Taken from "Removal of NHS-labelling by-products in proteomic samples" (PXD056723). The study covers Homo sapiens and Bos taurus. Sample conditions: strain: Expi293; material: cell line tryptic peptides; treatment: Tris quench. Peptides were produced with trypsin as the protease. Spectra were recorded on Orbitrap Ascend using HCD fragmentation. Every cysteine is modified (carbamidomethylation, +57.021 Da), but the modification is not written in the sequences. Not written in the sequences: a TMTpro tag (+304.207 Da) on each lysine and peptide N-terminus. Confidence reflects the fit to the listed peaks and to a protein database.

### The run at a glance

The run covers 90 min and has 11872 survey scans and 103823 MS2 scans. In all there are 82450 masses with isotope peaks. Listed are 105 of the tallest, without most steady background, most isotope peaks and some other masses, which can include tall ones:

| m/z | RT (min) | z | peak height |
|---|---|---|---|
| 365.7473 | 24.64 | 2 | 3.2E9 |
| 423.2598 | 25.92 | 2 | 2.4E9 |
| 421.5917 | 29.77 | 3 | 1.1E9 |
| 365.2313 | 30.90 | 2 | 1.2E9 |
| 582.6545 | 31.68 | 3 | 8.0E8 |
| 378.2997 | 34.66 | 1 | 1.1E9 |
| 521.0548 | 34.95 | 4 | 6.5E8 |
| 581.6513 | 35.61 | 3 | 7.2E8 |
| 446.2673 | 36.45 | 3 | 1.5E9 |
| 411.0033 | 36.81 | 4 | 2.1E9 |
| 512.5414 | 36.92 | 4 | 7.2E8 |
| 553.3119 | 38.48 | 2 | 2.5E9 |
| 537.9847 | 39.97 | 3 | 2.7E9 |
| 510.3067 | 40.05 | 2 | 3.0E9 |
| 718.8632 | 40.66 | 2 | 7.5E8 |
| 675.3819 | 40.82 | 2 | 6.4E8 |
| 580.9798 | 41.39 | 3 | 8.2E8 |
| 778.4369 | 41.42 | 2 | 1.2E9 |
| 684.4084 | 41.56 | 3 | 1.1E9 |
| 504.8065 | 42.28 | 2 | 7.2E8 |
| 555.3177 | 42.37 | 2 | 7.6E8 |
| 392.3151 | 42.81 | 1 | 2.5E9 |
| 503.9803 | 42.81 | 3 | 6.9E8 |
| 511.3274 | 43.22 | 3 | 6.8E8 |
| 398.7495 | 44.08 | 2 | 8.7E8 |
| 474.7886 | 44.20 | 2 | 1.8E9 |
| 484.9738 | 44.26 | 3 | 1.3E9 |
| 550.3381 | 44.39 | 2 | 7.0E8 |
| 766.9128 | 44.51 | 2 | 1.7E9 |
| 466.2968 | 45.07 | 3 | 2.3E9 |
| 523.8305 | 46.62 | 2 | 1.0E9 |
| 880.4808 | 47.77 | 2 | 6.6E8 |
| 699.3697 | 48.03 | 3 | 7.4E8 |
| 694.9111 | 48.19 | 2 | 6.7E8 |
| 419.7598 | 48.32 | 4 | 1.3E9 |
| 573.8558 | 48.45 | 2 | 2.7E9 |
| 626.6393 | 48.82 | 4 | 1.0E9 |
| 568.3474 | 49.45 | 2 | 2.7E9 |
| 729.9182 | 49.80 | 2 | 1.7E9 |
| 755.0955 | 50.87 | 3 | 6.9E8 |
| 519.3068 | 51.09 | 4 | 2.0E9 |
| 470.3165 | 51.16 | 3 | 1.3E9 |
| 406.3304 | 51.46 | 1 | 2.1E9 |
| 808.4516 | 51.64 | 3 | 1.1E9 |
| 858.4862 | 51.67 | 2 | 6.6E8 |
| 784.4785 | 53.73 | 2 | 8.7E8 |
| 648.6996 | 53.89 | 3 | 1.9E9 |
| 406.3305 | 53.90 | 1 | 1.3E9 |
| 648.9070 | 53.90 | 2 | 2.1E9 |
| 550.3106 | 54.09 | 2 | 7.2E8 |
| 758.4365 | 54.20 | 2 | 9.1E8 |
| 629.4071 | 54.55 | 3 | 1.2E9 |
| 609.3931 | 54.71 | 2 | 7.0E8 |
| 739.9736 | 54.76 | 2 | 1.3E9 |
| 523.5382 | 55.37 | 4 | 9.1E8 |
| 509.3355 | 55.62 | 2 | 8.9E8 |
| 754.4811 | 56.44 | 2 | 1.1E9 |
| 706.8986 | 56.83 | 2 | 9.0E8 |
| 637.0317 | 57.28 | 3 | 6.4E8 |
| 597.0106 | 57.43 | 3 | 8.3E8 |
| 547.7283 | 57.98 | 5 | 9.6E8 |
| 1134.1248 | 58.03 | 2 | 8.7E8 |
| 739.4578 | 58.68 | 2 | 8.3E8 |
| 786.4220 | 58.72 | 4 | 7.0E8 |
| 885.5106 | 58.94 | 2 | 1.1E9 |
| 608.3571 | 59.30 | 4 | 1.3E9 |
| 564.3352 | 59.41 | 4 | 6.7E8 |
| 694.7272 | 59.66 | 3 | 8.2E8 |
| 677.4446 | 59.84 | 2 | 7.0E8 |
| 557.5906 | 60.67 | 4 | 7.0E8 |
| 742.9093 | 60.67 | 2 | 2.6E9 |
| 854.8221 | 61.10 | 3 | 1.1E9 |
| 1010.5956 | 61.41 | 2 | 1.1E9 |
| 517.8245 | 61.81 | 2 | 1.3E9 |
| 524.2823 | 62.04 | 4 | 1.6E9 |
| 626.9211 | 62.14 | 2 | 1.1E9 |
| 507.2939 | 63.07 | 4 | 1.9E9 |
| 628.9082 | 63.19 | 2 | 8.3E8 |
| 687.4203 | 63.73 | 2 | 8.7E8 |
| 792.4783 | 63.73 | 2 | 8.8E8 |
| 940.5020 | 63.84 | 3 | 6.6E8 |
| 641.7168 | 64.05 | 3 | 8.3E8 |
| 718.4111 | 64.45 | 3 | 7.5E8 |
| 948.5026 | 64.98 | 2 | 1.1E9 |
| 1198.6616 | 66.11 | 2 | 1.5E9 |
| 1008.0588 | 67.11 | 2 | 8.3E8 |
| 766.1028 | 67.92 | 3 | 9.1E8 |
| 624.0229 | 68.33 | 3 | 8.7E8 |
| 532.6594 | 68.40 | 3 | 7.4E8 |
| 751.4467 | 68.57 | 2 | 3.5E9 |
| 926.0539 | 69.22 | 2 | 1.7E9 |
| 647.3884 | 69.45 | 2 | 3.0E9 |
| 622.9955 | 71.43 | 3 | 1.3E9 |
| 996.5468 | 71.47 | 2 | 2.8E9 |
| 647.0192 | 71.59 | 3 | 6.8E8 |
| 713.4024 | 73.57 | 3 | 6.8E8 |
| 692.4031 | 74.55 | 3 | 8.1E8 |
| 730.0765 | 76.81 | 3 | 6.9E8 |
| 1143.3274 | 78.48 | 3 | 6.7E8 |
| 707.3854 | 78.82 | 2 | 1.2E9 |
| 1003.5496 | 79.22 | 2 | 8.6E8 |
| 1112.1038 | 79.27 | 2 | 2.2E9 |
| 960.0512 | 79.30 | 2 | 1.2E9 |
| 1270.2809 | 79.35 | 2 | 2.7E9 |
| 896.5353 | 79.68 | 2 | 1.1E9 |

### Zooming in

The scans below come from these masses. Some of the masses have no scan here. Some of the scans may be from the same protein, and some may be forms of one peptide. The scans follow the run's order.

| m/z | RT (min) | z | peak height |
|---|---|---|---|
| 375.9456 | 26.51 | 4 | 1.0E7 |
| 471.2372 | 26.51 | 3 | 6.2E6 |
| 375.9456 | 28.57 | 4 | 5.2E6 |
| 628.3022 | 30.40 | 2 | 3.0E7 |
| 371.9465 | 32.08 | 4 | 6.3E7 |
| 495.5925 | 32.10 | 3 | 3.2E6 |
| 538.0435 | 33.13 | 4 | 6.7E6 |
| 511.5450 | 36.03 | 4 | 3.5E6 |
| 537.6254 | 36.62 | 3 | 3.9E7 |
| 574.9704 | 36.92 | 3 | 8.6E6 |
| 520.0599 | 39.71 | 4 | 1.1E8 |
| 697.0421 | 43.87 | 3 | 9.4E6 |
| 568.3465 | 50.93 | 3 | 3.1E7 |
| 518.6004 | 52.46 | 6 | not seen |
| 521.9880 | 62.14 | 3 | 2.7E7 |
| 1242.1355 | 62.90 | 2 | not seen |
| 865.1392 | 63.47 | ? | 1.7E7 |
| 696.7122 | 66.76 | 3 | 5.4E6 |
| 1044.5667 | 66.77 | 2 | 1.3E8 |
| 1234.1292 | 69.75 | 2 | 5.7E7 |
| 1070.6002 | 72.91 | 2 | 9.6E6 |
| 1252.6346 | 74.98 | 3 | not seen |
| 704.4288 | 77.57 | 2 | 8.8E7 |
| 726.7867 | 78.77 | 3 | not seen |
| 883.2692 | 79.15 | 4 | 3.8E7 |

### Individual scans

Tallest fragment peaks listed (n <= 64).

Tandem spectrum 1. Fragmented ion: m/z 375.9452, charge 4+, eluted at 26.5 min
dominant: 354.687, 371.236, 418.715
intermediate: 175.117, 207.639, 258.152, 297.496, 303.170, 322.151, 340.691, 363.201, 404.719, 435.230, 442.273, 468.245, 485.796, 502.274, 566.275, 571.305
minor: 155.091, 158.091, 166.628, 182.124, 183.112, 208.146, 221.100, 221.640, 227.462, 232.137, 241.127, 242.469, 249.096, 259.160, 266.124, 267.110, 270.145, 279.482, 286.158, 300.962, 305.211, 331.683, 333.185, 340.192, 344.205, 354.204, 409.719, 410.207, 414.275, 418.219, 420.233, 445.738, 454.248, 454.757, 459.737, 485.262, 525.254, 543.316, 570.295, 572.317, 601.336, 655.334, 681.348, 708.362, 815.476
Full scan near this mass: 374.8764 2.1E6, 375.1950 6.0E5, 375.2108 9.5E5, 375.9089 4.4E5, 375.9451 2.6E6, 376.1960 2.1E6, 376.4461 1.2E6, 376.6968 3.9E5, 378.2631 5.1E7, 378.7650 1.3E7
Match: HEHQVMLM[Oxidation]R (98%)
Fragment matches: 175.117 = y1+; 322.151 = y2+; 435.230 = y3+; 566.275 = y4+; 442.273 = b1+; 221.640 = b1++; 571.305 = b2+; 286.158 = b2++; 708.362 = b3+; 354.687 = b3++; 418.715 = b4++; 279.482 = b4+++; 468.245 = b5++; 158.091 = y1-NH3+; 258.152 = y2-CH4SO+; 371.236 = y3-CH4SO+; 418.219 = y3-NH3+; 502.274 = y4-CH4SO+; 409.719 = b4-H2O++; 410.207 = b4-NH3++; 459.737 = b5-NH3++; 525.254 = b6-NH3++; 655.334 = b8-NH3++; 414.275 = a1+; 543.316 = a2+; 266.124 = internal HQ; 305.211 = cleaved tag

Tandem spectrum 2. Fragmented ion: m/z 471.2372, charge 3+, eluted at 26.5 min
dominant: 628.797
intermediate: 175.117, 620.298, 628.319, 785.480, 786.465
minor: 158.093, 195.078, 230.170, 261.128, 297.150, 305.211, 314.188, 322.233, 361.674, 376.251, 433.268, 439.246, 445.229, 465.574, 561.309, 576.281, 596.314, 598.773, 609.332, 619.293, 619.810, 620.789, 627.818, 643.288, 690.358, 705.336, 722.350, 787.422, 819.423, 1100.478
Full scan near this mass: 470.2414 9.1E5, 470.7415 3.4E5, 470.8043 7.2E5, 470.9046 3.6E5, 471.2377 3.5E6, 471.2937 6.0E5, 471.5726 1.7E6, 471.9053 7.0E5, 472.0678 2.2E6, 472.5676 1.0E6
Match: QQEEMMRR (98%)
Fragment matches: 175.117 = y1+; 297.150 = y4++; 722.350 = y5+; 361.674 = y5++; 433.268 = b1+; 690.358 = b3+; 819.423 = b4+; 619.293 = b7++; 158.093 = y1-NH3+; 314.188 = y2-NH3+; 445.229 = y3-NH3+; 576.281 = y4-NH3+; 465.574 = prec-NH3+++; 305.211 = cleaved tag

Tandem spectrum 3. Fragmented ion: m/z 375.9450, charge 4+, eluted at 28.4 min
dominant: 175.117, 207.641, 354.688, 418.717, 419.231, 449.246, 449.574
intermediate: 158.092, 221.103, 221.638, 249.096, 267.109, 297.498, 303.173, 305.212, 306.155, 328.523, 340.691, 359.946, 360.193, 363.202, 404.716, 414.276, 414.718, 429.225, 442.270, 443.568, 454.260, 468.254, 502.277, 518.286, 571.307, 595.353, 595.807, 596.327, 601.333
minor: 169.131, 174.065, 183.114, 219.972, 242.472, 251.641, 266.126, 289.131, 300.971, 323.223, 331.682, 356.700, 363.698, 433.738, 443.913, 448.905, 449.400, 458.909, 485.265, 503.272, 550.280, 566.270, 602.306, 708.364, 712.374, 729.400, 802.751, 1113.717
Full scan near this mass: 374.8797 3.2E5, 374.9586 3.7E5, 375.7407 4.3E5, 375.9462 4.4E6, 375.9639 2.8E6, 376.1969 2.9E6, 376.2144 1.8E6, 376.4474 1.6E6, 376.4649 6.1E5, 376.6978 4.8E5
Same precursor as scan 1, but 2 min later. A modification may sit on another residue here, which would move the fragments between the two sites. Shared peaks include scan 1's b1++, b2+, b3+, b3++, b4++, b5++, y1+ and y4+.
Match: HEHQVM[Oxidation]LMR (99%)
Fragment matches: 175.117 = y1+; 306.155 = y2+; 419.231 = y3+; 566.270 = y4+; 442.270 = b1+; 221.638 = b1++; 571.307 = b2+; 708.364 = b3+; 354.688 = b3++; 418.717 = b4++; 468.254 = b5++; 158.092 = y1-NH3+; 289.131 = y2-NH3+; 502.277 = y4-CH4SO+; 729.400 = y6-CH4SO+; 414.276 = a1+; 359.946 = prec-CH4SO++++; 360.193 = internal VM[Oxidation]L; 305.212 = cleaved tag

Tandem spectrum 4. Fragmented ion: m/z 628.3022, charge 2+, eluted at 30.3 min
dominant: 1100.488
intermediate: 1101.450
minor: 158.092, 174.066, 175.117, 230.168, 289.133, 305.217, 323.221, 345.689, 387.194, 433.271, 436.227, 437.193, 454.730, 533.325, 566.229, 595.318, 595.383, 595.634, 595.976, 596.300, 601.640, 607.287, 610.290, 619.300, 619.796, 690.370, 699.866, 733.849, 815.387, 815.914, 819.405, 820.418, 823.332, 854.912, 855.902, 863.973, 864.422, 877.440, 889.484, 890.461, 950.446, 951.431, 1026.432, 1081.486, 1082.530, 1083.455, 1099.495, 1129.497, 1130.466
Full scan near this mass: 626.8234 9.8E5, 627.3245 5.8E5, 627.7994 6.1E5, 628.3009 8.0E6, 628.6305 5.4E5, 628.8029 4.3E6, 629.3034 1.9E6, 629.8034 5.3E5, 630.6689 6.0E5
Relative to scan 2, the neutral mass is about 156.10 Da lighter. Recurring here: scan 2's b1+, b3+, b4+ and y1+.
Match: QQEEMMR (99%)
Fragment matches: 175.117 = y1+; 437.193 = y3+; 566.229 = y4+; 823.332 = y6+; 433.271 = b1+; 690.370 = b3+; 819.405 = b4+; 950.446 = b5+; 1081.486 = b6+; 158.092 = y1-NH3+; 289.133 = y2-NH3+; 533.325 = a2+; 619.300 = prec-H2O++; 619.796 = prec-NH3++

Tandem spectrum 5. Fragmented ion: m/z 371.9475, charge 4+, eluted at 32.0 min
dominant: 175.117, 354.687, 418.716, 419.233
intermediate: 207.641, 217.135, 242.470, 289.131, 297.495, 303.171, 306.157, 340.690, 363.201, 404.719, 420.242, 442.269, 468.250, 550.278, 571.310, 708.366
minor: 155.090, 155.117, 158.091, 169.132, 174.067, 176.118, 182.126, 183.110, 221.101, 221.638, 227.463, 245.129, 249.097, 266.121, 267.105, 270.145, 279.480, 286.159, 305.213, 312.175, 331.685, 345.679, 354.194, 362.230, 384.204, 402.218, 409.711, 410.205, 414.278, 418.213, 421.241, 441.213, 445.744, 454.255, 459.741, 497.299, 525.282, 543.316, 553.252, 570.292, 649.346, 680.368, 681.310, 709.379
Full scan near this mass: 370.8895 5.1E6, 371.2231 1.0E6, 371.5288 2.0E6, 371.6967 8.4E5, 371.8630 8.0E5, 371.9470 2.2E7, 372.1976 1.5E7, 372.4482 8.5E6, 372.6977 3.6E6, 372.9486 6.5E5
Against scan 3, the neutral mass is about 15.99 Da lighter. The peaks in common include that scan's b1++, b2+, b3+, b3++, b4++, b5++, y1+ and y2+. Moved by the same mass: scan 3's y4+ to 550.278.
Match: HEHQVMLMR (99%)
Fragment matches: 175.117 = y1+; 306.157 = y2+; 550.278 = y4+; 649.346 = y5+; 442.269 = b1+; 221.638 = b1++; 571.310 = b2+; 286.159 = b2++; 708.366 = b3+; 354.687 = b3++; 418.716 = b4++; 279.480 = b4+++; 468.250 = b5++; 158.091 = y1-NH3+; 289.131 = y2-NH3+; 345.679 = b3-H2O++; 409.711 = b4-H2O++; 410.205 = b4-NH3++; 459.741 = b5-NH3++; 414.278 = a1+; 543.316 = a2+; 680.368 = a3+; 217.135 = internal ML-CO; 245.129 = internal ML; 249.097 = internal EH-H2O; 266.121 = internal HQ; 267.105 = internal EH; 305.213 = cleaved tag

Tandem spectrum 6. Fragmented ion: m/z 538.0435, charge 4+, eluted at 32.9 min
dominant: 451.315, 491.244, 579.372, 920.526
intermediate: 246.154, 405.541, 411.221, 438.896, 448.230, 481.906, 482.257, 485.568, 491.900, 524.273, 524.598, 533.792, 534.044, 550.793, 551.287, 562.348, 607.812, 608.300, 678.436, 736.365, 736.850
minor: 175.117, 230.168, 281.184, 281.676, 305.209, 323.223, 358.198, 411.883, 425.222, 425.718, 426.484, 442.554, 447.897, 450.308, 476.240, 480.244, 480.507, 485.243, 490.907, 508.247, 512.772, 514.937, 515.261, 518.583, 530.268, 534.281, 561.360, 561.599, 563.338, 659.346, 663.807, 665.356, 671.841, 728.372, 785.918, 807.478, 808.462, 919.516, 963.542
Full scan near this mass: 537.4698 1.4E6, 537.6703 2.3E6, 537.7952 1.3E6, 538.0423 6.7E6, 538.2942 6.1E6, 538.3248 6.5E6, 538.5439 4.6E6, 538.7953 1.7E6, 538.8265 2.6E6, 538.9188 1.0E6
Match: RMEELHNQEVQK (99%)
Fragment matches: 451.315 = y1+; 579.372 = y2+; 678.436 = y3+; 807.478 = y4+; 425.718 = b4++; 963.542 = b5+; 482.257 = b5++; 550.793 = b6++; 607.812 = b7++; 405.541 = b7+++; 671.841 = b8++; 448.230 = b8+++; 736.365 = b9++; 491.244 = b9+++; 524.273 = b10+++; 561.360 = y2-H2O+; 562.348 = y2-NH3+; 281.676 = y2-NH3++; 533.792 = prec-NH3++++; 534.044 = prec-NH3++++ isotope

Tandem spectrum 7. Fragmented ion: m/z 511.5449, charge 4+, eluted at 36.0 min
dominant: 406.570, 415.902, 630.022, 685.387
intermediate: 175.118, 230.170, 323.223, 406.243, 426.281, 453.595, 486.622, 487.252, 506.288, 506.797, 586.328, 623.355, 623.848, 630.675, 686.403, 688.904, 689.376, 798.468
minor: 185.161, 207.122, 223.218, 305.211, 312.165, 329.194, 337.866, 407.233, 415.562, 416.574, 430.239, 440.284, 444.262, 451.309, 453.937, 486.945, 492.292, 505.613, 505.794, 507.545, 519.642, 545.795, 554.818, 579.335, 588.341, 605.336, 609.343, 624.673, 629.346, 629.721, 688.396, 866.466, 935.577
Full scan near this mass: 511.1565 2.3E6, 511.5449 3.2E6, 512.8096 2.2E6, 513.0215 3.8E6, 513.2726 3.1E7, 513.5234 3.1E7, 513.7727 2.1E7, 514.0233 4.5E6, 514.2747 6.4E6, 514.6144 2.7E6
Match: KNCPHIVVGTPGR (99%)
Fragment matches: 175.118 = y1+; 329.194 = y3+; 430.239 = y4+; 487.252 = y5+; 586.328 = y6+; 685.387 = y7+; 798.468 = y8+; 426.281 = b2++; 506.288 = b3++; 554.818 = b4++; 623.355 = b5++; 415.902 = b5+++; 453.595 = b6+++; 486.622 = b7+++; 519.642 = b8+++; 312.165 = y3-NH3+; 305.211 = cleaved tag

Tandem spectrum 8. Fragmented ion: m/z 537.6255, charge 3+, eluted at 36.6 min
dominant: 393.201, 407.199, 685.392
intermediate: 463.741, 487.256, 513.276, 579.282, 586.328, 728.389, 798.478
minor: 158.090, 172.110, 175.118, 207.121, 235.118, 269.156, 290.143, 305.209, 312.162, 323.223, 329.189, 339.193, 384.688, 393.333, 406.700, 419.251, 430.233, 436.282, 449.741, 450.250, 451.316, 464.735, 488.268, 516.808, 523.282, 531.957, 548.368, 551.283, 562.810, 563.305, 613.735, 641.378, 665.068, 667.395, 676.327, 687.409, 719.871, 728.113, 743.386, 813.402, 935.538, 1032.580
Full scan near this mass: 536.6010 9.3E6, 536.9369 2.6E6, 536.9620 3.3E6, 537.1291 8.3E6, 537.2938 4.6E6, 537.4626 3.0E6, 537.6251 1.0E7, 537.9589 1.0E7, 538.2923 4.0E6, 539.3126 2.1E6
Compared with scan 7, this peptide measures about 432.30 Da lighter. The peaks in common include scan 7's y1+, y3+, y4+, y5+, y6+, y7+ and y8+. Moved by the same mass, divided by the ion's charge: that scan's b5++ to 407.199 (b4++ here).
Match: NCPHIVVGTPGR (99%)
Fragment matches: 175.118 = y1+; 329.189 = y3+; 430.233 = y4+; 487.256 = y5+; 586.328 = y6+; 685.392 = y7+; 798.478 = y8+; 935.538 = y9+; 1032.580 = y10+; 419.251 = b1+; 579.282 = b2+; 676.327 = b3+; 813.402 = b4+; 407.199 = b4++; 463.741 = b5++; 513.276 = b6++; 562.810 = b7++; 158.090 = y1-NH3+; 312.162 = y3-NH3+; 667.395 = y7-H2O+; 551.283 = a2+; 531.957 = prec-NH3+++; 207.121 = internal PH-CO; 235.118 = internal PH; 305.209 = cleaved tag

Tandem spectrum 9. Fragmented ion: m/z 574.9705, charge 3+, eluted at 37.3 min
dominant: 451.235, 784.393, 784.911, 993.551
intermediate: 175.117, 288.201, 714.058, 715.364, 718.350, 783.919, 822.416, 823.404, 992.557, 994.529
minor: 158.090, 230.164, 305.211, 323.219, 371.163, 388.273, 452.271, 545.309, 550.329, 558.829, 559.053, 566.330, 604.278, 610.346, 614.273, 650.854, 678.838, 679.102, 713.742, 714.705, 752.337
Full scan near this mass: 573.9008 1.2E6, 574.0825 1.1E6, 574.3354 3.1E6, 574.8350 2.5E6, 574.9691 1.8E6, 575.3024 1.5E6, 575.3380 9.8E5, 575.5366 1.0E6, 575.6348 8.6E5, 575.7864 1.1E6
Match: GTFPDAREQEIR (90%)
Fragment matches: 175.117 = y1+; 288.201 = y2+; 545.309 = y4+; 451.235 = y7++; 610.346 = b3+; 822.416 = b5+; 718.350 = b10++; 158.090 = y1-NH3+; 305.211 = cleaved tag

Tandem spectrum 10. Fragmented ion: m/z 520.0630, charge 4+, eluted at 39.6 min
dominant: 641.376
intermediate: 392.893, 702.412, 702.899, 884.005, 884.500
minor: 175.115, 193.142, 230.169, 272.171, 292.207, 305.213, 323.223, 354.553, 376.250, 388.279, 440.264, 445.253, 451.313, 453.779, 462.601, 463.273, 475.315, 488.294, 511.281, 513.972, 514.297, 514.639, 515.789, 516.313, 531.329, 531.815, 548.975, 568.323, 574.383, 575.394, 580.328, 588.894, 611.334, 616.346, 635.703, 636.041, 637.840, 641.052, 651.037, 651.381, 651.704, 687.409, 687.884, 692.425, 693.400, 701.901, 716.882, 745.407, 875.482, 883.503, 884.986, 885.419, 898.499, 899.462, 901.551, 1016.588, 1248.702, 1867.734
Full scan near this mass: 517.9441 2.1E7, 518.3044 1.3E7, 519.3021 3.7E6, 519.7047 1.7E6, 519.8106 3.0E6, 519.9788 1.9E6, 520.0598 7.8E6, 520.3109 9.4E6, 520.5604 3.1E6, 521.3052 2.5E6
Match: AVVIVDDRGRPSGK (99%)
Fragment matches: 451.313 = y1+; 692.425 = y4+; 531.329 = y7++; 354.553 = y7+++; 392.893 = y8+++; 376.250 = b1+; 475.315 = b2+; 574.383 = b3+; 901.551 = b6+; 1016.588 = b7+; 693.400 = b10++; 462.601 = b10+++; 580.328 = y8-NH3++; 637.840 = y9-NH3++; 305.213 = cleaved tag

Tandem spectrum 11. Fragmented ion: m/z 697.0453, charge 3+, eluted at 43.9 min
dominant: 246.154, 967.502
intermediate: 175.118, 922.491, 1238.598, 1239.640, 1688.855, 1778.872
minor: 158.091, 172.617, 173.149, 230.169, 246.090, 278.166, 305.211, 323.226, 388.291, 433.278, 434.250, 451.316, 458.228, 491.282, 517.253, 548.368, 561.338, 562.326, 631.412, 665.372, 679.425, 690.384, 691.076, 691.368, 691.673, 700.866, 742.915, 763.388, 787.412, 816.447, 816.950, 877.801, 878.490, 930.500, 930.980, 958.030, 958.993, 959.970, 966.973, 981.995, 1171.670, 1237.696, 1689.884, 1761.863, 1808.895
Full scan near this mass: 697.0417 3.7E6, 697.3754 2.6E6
Match: QQEGFKGTFPDAR (99%)
Fragment matches: 175.118 = y1+; 246.154 = y2+; 458.228 = y4+; 763.388 = y7+; 433.278 = b1+; 561.338 = b2+; 690.384 = b3+; 742.915 = b8++; 816.447 = b9++; 922.491 = b11++; 958.030 = b12++; 158.091 = y1-NH3+; 691.368 = prec-NH3+++; 305.211 = cleaved tag; 816.950 = b9++ isotope

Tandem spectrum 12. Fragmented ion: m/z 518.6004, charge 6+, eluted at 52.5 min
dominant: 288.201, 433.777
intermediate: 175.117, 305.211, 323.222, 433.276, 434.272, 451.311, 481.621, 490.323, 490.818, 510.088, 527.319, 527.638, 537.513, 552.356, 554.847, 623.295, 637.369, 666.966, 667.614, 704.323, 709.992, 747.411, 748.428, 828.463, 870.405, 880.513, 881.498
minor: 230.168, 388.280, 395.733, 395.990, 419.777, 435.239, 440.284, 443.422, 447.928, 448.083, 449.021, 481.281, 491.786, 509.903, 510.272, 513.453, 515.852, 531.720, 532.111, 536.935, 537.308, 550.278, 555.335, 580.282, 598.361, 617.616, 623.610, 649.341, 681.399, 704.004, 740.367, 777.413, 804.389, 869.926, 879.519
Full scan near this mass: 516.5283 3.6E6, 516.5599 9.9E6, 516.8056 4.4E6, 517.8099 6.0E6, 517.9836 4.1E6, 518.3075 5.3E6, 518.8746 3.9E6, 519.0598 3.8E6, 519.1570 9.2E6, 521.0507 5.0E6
Against scan 5, this peptide measures about 1621.80 Da heavier. Recurring here: that scan's y1+, y4+ and y5+.
Match: EKLEMEMEAARHEHQVMLMR (99%)
Fragment matches: 175.117 = y1+; 550.278 = y4+; 649.341 = y5+; 777.413 = y6+; 804.389 = y13++; 869.926 = y14++; 580.282 = y14+++; 623.295 = y15+++; 666.966 = y16+++; 709.992 = y17+++; 433.777 = b2++; 490.323 = b3++; 554.847 = b4++; 305.211 = cleaved tag

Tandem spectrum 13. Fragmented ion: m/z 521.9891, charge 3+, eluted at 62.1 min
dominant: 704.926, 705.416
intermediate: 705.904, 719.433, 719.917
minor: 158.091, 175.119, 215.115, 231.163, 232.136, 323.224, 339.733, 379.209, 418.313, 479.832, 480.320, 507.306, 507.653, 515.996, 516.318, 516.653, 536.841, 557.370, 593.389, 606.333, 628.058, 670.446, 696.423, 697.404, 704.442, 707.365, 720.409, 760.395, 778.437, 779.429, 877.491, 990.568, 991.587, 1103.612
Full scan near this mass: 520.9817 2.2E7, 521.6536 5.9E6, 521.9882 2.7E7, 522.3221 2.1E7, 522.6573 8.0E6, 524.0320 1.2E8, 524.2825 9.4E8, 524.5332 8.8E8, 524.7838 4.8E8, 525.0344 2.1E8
Match: RILVATNLFGR (99%)
Fragment matches: 175.119 = y1+; 232.136 = y2+; 379.209 = y3+; 606.333 = y5+; 877.491 = y8+; 990.568 = y9+; 231.163 = b1++; 479.832 = b6++; 536.841 = b7++; 593.389 = b8++; 158.091 = y1-NH3+; 215.115 = y2-NH3+; 557.370 = b2-NH3+; 670.446 = b3-NH3+; 515.996 = prec-H2O+++; 516.318 = prec-NH3+++; 516.653 = prec-NH3+++ isotope

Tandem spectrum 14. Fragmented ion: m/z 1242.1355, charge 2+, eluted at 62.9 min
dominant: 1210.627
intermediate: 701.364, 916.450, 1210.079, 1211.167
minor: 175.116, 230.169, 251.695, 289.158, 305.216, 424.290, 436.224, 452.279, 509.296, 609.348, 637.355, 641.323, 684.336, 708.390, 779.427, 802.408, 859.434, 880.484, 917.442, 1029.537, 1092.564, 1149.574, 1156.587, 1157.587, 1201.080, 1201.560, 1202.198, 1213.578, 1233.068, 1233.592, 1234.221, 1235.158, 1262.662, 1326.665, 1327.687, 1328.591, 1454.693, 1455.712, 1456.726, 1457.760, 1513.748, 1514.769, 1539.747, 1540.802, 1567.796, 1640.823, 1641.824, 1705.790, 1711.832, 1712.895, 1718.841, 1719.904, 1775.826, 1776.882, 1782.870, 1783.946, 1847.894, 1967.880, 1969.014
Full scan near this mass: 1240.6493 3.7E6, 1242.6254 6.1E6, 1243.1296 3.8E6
Match: FGQAATM[Oxidation]EGIGAIGGTPPAFNR (90%)
Fragment matches: 175.116 = y1+; 289.158 = y2+; 436.224 = y3+; 701.364 = y6+; 802.408 = y7+; 859.434 = y8+; 916.450 = y9+; 1029.537 = y10+; 1157.587 = y12+; 1327.687 = y14+; 1456.726 = y15+; 1775.826 = y18+; 452.279 = b1+; 509.296 = b2+; 637.355 = b3+; 708.390 = b4+; 779.427 = b5+; 880.484 = b6+; 1213.578 = b9+; 1326.665 = b10+; 1454.693 = b12+; 1567.796 = b13+; 1782.870 = b16+; 684.336 = y6-NH3+; 1640.823 = y17-CH4SO+; 1149.574 = b9-CH4SO+; 424.290 = a1+; 609.348 = a3+; 1233.592 = prec-NH3++; 1641.824 = y17-CH4SO+ isotope

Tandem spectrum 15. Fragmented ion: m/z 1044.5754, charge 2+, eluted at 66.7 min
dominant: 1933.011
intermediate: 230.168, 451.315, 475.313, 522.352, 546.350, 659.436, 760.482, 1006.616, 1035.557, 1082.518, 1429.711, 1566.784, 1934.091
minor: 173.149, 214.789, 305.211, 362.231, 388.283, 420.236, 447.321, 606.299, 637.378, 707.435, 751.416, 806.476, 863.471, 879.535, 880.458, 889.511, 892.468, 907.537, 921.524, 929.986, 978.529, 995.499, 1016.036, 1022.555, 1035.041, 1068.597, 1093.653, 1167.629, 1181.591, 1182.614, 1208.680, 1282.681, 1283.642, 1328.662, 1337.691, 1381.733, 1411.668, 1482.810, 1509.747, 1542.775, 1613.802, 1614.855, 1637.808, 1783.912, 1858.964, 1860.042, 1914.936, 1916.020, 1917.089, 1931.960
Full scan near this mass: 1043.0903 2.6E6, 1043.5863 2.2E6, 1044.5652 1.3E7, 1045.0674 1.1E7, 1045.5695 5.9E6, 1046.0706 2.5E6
Match: GLAITFVSDENDAK (90%)
Fragment matches: 451.315 = y1+; 522.352 = y2+; 637.378 = y3+; 751.416 = y4+; 880.458 = y5+; 995.499 = y6+; 1082.518 = y7+; 1181.591 = y8+; 1328.662 = y9+; 1429.711 = y10+; 1542.775 = y11+; 1613.802 = y12+; 362.231 = b1+; 475.313 = b2+; 546.350 = b3+; 659.436 = b4+; 760.482 = b5+; 907.537 = b6+; 1006.616 = b7+; 1093.653 = b8+; 1208.680 = b9+; 1337.691 = b10+; 1566.784 = b12+; 1637.808 = b13+; 1411.668 = y10-H2O+; 447.321 = a2+; 1035.557 = prec-H2O++; 305.211 = cleaved tag

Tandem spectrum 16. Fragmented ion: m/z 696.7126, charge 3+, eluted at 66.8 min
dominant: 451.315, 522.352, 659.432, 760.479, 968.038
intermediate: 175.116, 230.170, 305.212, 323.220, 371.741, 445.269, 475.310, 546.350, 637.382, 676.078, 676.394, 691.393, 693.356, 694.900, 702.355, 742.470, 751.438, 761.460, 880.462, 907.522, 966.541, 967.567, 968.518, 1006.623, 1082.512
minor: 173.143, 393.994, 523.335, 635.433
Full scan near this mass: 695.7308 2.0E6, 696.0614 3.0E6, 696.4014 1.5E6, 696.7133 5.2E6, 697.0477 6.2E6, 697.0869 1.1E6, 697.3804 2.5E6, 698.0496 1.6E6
Same neutral mass as scan 15, in a different charge state and at about the same time. The peaks in common include scan 15's b4+, b5+, b7+, y1+, y2+, y3+, y5+ and y7+.
Match: GLAITFVSDENDAK (99%)
Fragment matches: 451.315 = y1+; 522.352 = y2+; 637.382 = y3+; 751.438 = y4+; 880.462 = y5+; 1082.512 = y7+; 475.310 = b2+; 546.350 = b3+; 659.432 = b4+; 760.479 = b5+; 1006.623 = b7+; 742.470 = b5-H2O+; 305.212 = cleaved tag

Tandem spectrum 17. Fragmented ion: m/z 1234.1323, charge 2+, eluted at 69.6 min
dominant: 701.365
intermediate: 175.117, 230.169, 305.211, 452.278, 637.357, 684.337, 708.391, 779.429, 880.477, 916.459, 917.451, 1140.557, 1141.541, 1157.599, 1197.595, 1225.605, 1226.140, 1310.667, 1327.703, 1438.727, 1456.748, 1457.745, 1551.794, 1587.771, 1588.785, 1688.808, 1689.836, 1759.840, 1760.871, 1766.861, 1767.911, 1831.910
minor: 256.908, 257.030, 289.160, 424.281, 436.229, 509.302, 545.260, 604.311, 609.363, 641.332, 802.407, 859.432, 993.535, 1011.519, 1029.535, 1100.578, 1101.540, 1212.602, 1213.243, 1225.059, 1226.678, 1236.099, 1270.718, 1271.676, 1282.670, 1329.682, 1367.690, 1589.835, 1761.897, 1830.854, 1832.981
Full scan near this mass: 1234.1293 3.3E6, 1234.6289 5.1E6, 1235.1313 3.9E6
Relative to scan 14, this peptide measures about 16.01 Da lighter. The peaks in common include scan 14's y6+, y7+, y8+, y9+, y10+, y12+, y14+ and y15+. Moved by the same mass: that scan's b9+ to 1197.595, b10+ to 1310.667, b13+ to 1551.794, b16+ to 1766.861, y18+ to 1759.840.
Match: FGQAATMEGIGAIGGTPPAFNR (99%)
Fragment matches: 175.117 = y1+; 289.160 = y2+; 436.229 = y3+; 604.311 = y5+; 701.365 = y6+; 802.407 = y7+; 859.432 = y8+; 916.459 = y9+; 1029.535 = y10+; 1100.578 = y11+; 1157.599 = y12+; 1327.703 = y14+; 1456.748 = y15+; 1587.771 = y16+; 1688.808 = y17+; 1759.840 = y18+; 452.278 = b1+; 509.302 = b2+; 637.357 = b3+; 708.391 = b4+; 779.429 = b5+; 880.477 = b6+; 1011.519 = b7+; 1140.557 = b8+; 1197.595 = b9+; 1310.667 = b10+; 1367.690 = b11+; 1438.727 = b12+; 1551.794 = b13+; 1766.861 = b16+; 684.337 = y6-NH3+; 424.281 = a1+; 609.363 = a3+; 1282.670 = a10+; 1225.605 = prec-NH3++; 305.211 = cleaved tag; 1457.745 = y15+ isotope; 1588.785 = y16+ isotope

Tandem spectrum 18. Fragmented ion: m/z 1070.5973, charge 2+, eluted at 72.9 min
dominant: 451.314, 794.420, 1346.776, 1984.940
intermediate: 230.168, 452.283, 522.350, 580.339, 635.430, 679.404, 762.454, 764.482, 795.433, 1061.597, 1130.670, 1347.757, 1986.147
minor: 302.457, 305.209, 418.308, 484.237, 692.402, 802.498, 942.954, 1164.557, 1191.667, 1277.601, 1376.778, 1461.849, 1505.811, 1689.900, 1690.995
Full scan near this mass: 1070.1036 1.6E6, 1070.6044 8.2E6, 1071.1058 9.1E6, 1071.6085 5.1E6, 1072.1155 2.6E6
Match: FQVDPSGEIVELAK (99%)
Fragment matches: 451.314 = y1+; 522.350 = y2+; 635.430 = y3+; 764.482 = y4+; 1346.776 = y10+; 452.283 = b1+; 580.339 = b2+; 679.404 = b3+; 794.420 = b4+; 1164.557 = b8+; 1689.900 = b13+; 1061.597 = prec-H2O++; 484.237 = internal PSGEI

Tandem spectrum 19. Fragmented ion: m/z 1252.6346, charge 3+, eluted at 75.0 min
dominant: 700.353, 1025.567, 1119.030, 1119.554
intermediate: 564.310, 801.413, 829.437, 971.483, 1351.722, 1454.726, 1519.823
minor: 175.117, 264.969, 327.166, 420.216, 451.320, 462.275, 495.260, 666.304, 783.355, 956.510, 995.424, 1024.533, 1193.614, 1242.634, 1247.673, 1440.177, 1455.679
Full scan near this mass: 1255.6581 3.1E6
Match: GAMPPAPVPAGTPAPPGPATMMPDGTLGLTPPTTER (60%)
Fragment matches: 175.117 = y1+; 700.353 = y6+; 801.413 = y7+; 1242.634 = y12+; 1454.726 = y14+; 1119.030 = y22++; 564.310 = b3+; 829.437 = b6+; 1025.567 = b8+; 1351.722 = b12+; 1519.823 = b14+; 1455.679 = y30-NH3++; 327.166 = internal PAGT; 420.216 = internal PAPPG

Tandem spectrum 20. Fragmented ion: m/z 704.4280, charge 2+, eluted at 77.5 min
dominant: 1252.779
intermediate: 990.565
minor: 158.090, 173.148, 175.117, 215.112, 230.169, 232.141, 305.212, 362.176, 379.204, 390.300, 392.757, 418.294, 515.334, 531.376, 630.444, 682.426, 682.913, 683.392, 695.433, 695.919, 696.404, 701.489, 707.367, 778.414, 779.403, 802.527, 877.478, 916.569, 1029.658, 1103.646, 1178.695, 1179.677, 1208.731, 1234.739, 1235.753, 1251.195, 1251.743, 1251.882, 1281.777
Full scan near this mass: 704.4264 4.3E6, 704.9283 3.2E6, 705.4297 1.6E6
Relative to scan 13, the neutral mass is about 156.10 Da lighter. Shared peaks include scan 13's y1+, y2+, y3+, y8+ and y9+.
Match: ILVATNLFGR (99%)
Fragment matches: 175.117 = y1+; 232.141 = y2+; 379.204 = y3+; 778.414 = y7+; 877.478 = y8+; 990.565 = y9+; 418.294 = b1+; 531.376 = b2+; 630.444 = b3+; 701.489 = b4+; 802.527 = b5+; 916.569 = b6+; 1029.658 = b7+; 158.090 = y1-NH3+; 215.112 = y2-NH3+; 362.176 = y3-NH3+; 390.300 = a1+; 695.919 = prec-NH3++; 305.212 = cleaved tag

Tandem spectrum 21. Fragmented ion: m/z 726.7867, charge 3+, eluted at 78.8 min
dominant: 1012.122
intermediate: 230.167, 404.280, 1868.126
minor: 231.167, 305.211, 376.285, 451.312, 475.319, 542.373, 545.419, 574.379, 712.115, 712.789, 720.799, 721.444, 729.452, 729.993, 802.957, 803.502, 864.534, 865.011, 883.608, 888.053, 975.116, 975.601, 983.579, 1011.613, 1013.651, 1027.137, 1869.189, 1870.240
Match: VAVFFGGLSIKK (90%)
Fragment matches: 451.312 = y1+; 883.608 = y2+; 542.373 = y4++; 729.452 = y8++; 888.053 = y11++; 404.280 = b1+; 475.319 = b2+; 574.379 = b3+; 721.444 = b4+; 864.534 = b11++; 376.285 = a1+; 720.799 = prec-H2O+++; 305.211 = cleaved tag

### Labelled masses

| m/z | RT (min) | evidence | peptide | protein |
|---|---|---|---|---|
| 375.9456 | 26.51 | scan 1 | HEHQVMLM[Oxidation]R | NONO |
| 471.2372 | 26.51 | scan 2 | QQEEMMRR | NONO |
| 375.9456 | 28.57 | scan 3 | HEHQVM[Oxidation]LMR | NONO |
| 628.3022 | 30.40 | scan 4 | QQEEMMR | NONO |
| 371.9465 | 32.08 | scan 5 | HEHQVMLMR | NONO |
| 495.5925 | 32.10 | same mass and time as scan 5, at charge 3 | HEHQVMLMR | NONO |
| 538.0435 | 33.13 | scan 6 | RMEELHNQEVQK | NONO |
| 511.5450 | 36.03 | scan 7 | KNCPHIVVGTPGR | DDX39B |
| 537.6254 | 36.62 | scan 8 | NCPHIVVGTPGR | DDX39B |
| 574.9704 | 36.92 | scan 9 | GTFPDAREQEIR | NONO |
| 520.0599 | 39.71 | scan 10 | AVVIVDDRGRPSGK | NONO |
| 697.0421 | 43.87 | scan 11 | QQEGFKGTFPDAR | NONO |
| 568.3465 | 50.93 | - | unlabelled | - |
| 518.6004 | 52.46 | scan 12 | EKLEMEMEAARHEHQVMLMR | NONO |
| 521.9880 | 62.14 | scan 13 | RILVATNLFGR | DDX39B (or a close relative) |
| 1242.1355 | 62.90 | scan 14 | FGQAATM[Oxidation]EGIGAIGGTPPAFNR | NONO |
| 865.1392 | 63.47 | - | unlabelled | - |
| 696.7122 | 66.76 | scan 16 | GLAITFVSDENDAK | DDX39B (or a close relative) |
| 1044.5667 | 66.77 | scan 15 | GLAITFVSDENDAK | DDX39B (or a close relative) |
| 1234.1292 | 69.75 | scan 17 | FGQAATMEGIGAIGGTPPAFNR | NONO |
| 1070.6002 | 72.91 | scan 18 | FQVDPSGEIVELAK | MYG1 |
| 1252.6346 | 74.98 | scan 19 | GAMPPAPVPAGTPAPPGPATMMPDGTLGLTPPTTER (uncertain) | NONO, if the peptide is right |
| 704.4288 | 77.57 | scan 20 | ILVATNLFGR | DDX39B (or a close relative) |
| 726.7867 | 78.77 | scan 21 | VAVFFGGLSIKK | DDX39B |
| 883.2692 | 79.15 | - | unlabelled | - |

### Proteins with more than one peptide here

- Scans 1, 2, 3, 4, 5, 6, 9, 10, 11, 12, 14 and 17: 9 peptides of Non-POU domain-containing octamer-binding protein (NONO, Q15233). These scans cover residues 177-190, 294-313, 325-336, 358-383 and 435-456 of its 471 residues. Scan 19 may belong here too.
- Scans 7, 8, 13, 15, 16, 20 and 21: 6 peptides of Spliceosome RNA helicase DDX39B (DDX39B, Q13838). These scans cover residues 145-156, 163-175, 339-349 and 385-398 of its 428 residues. 3 of the peptides could also come from a close relative.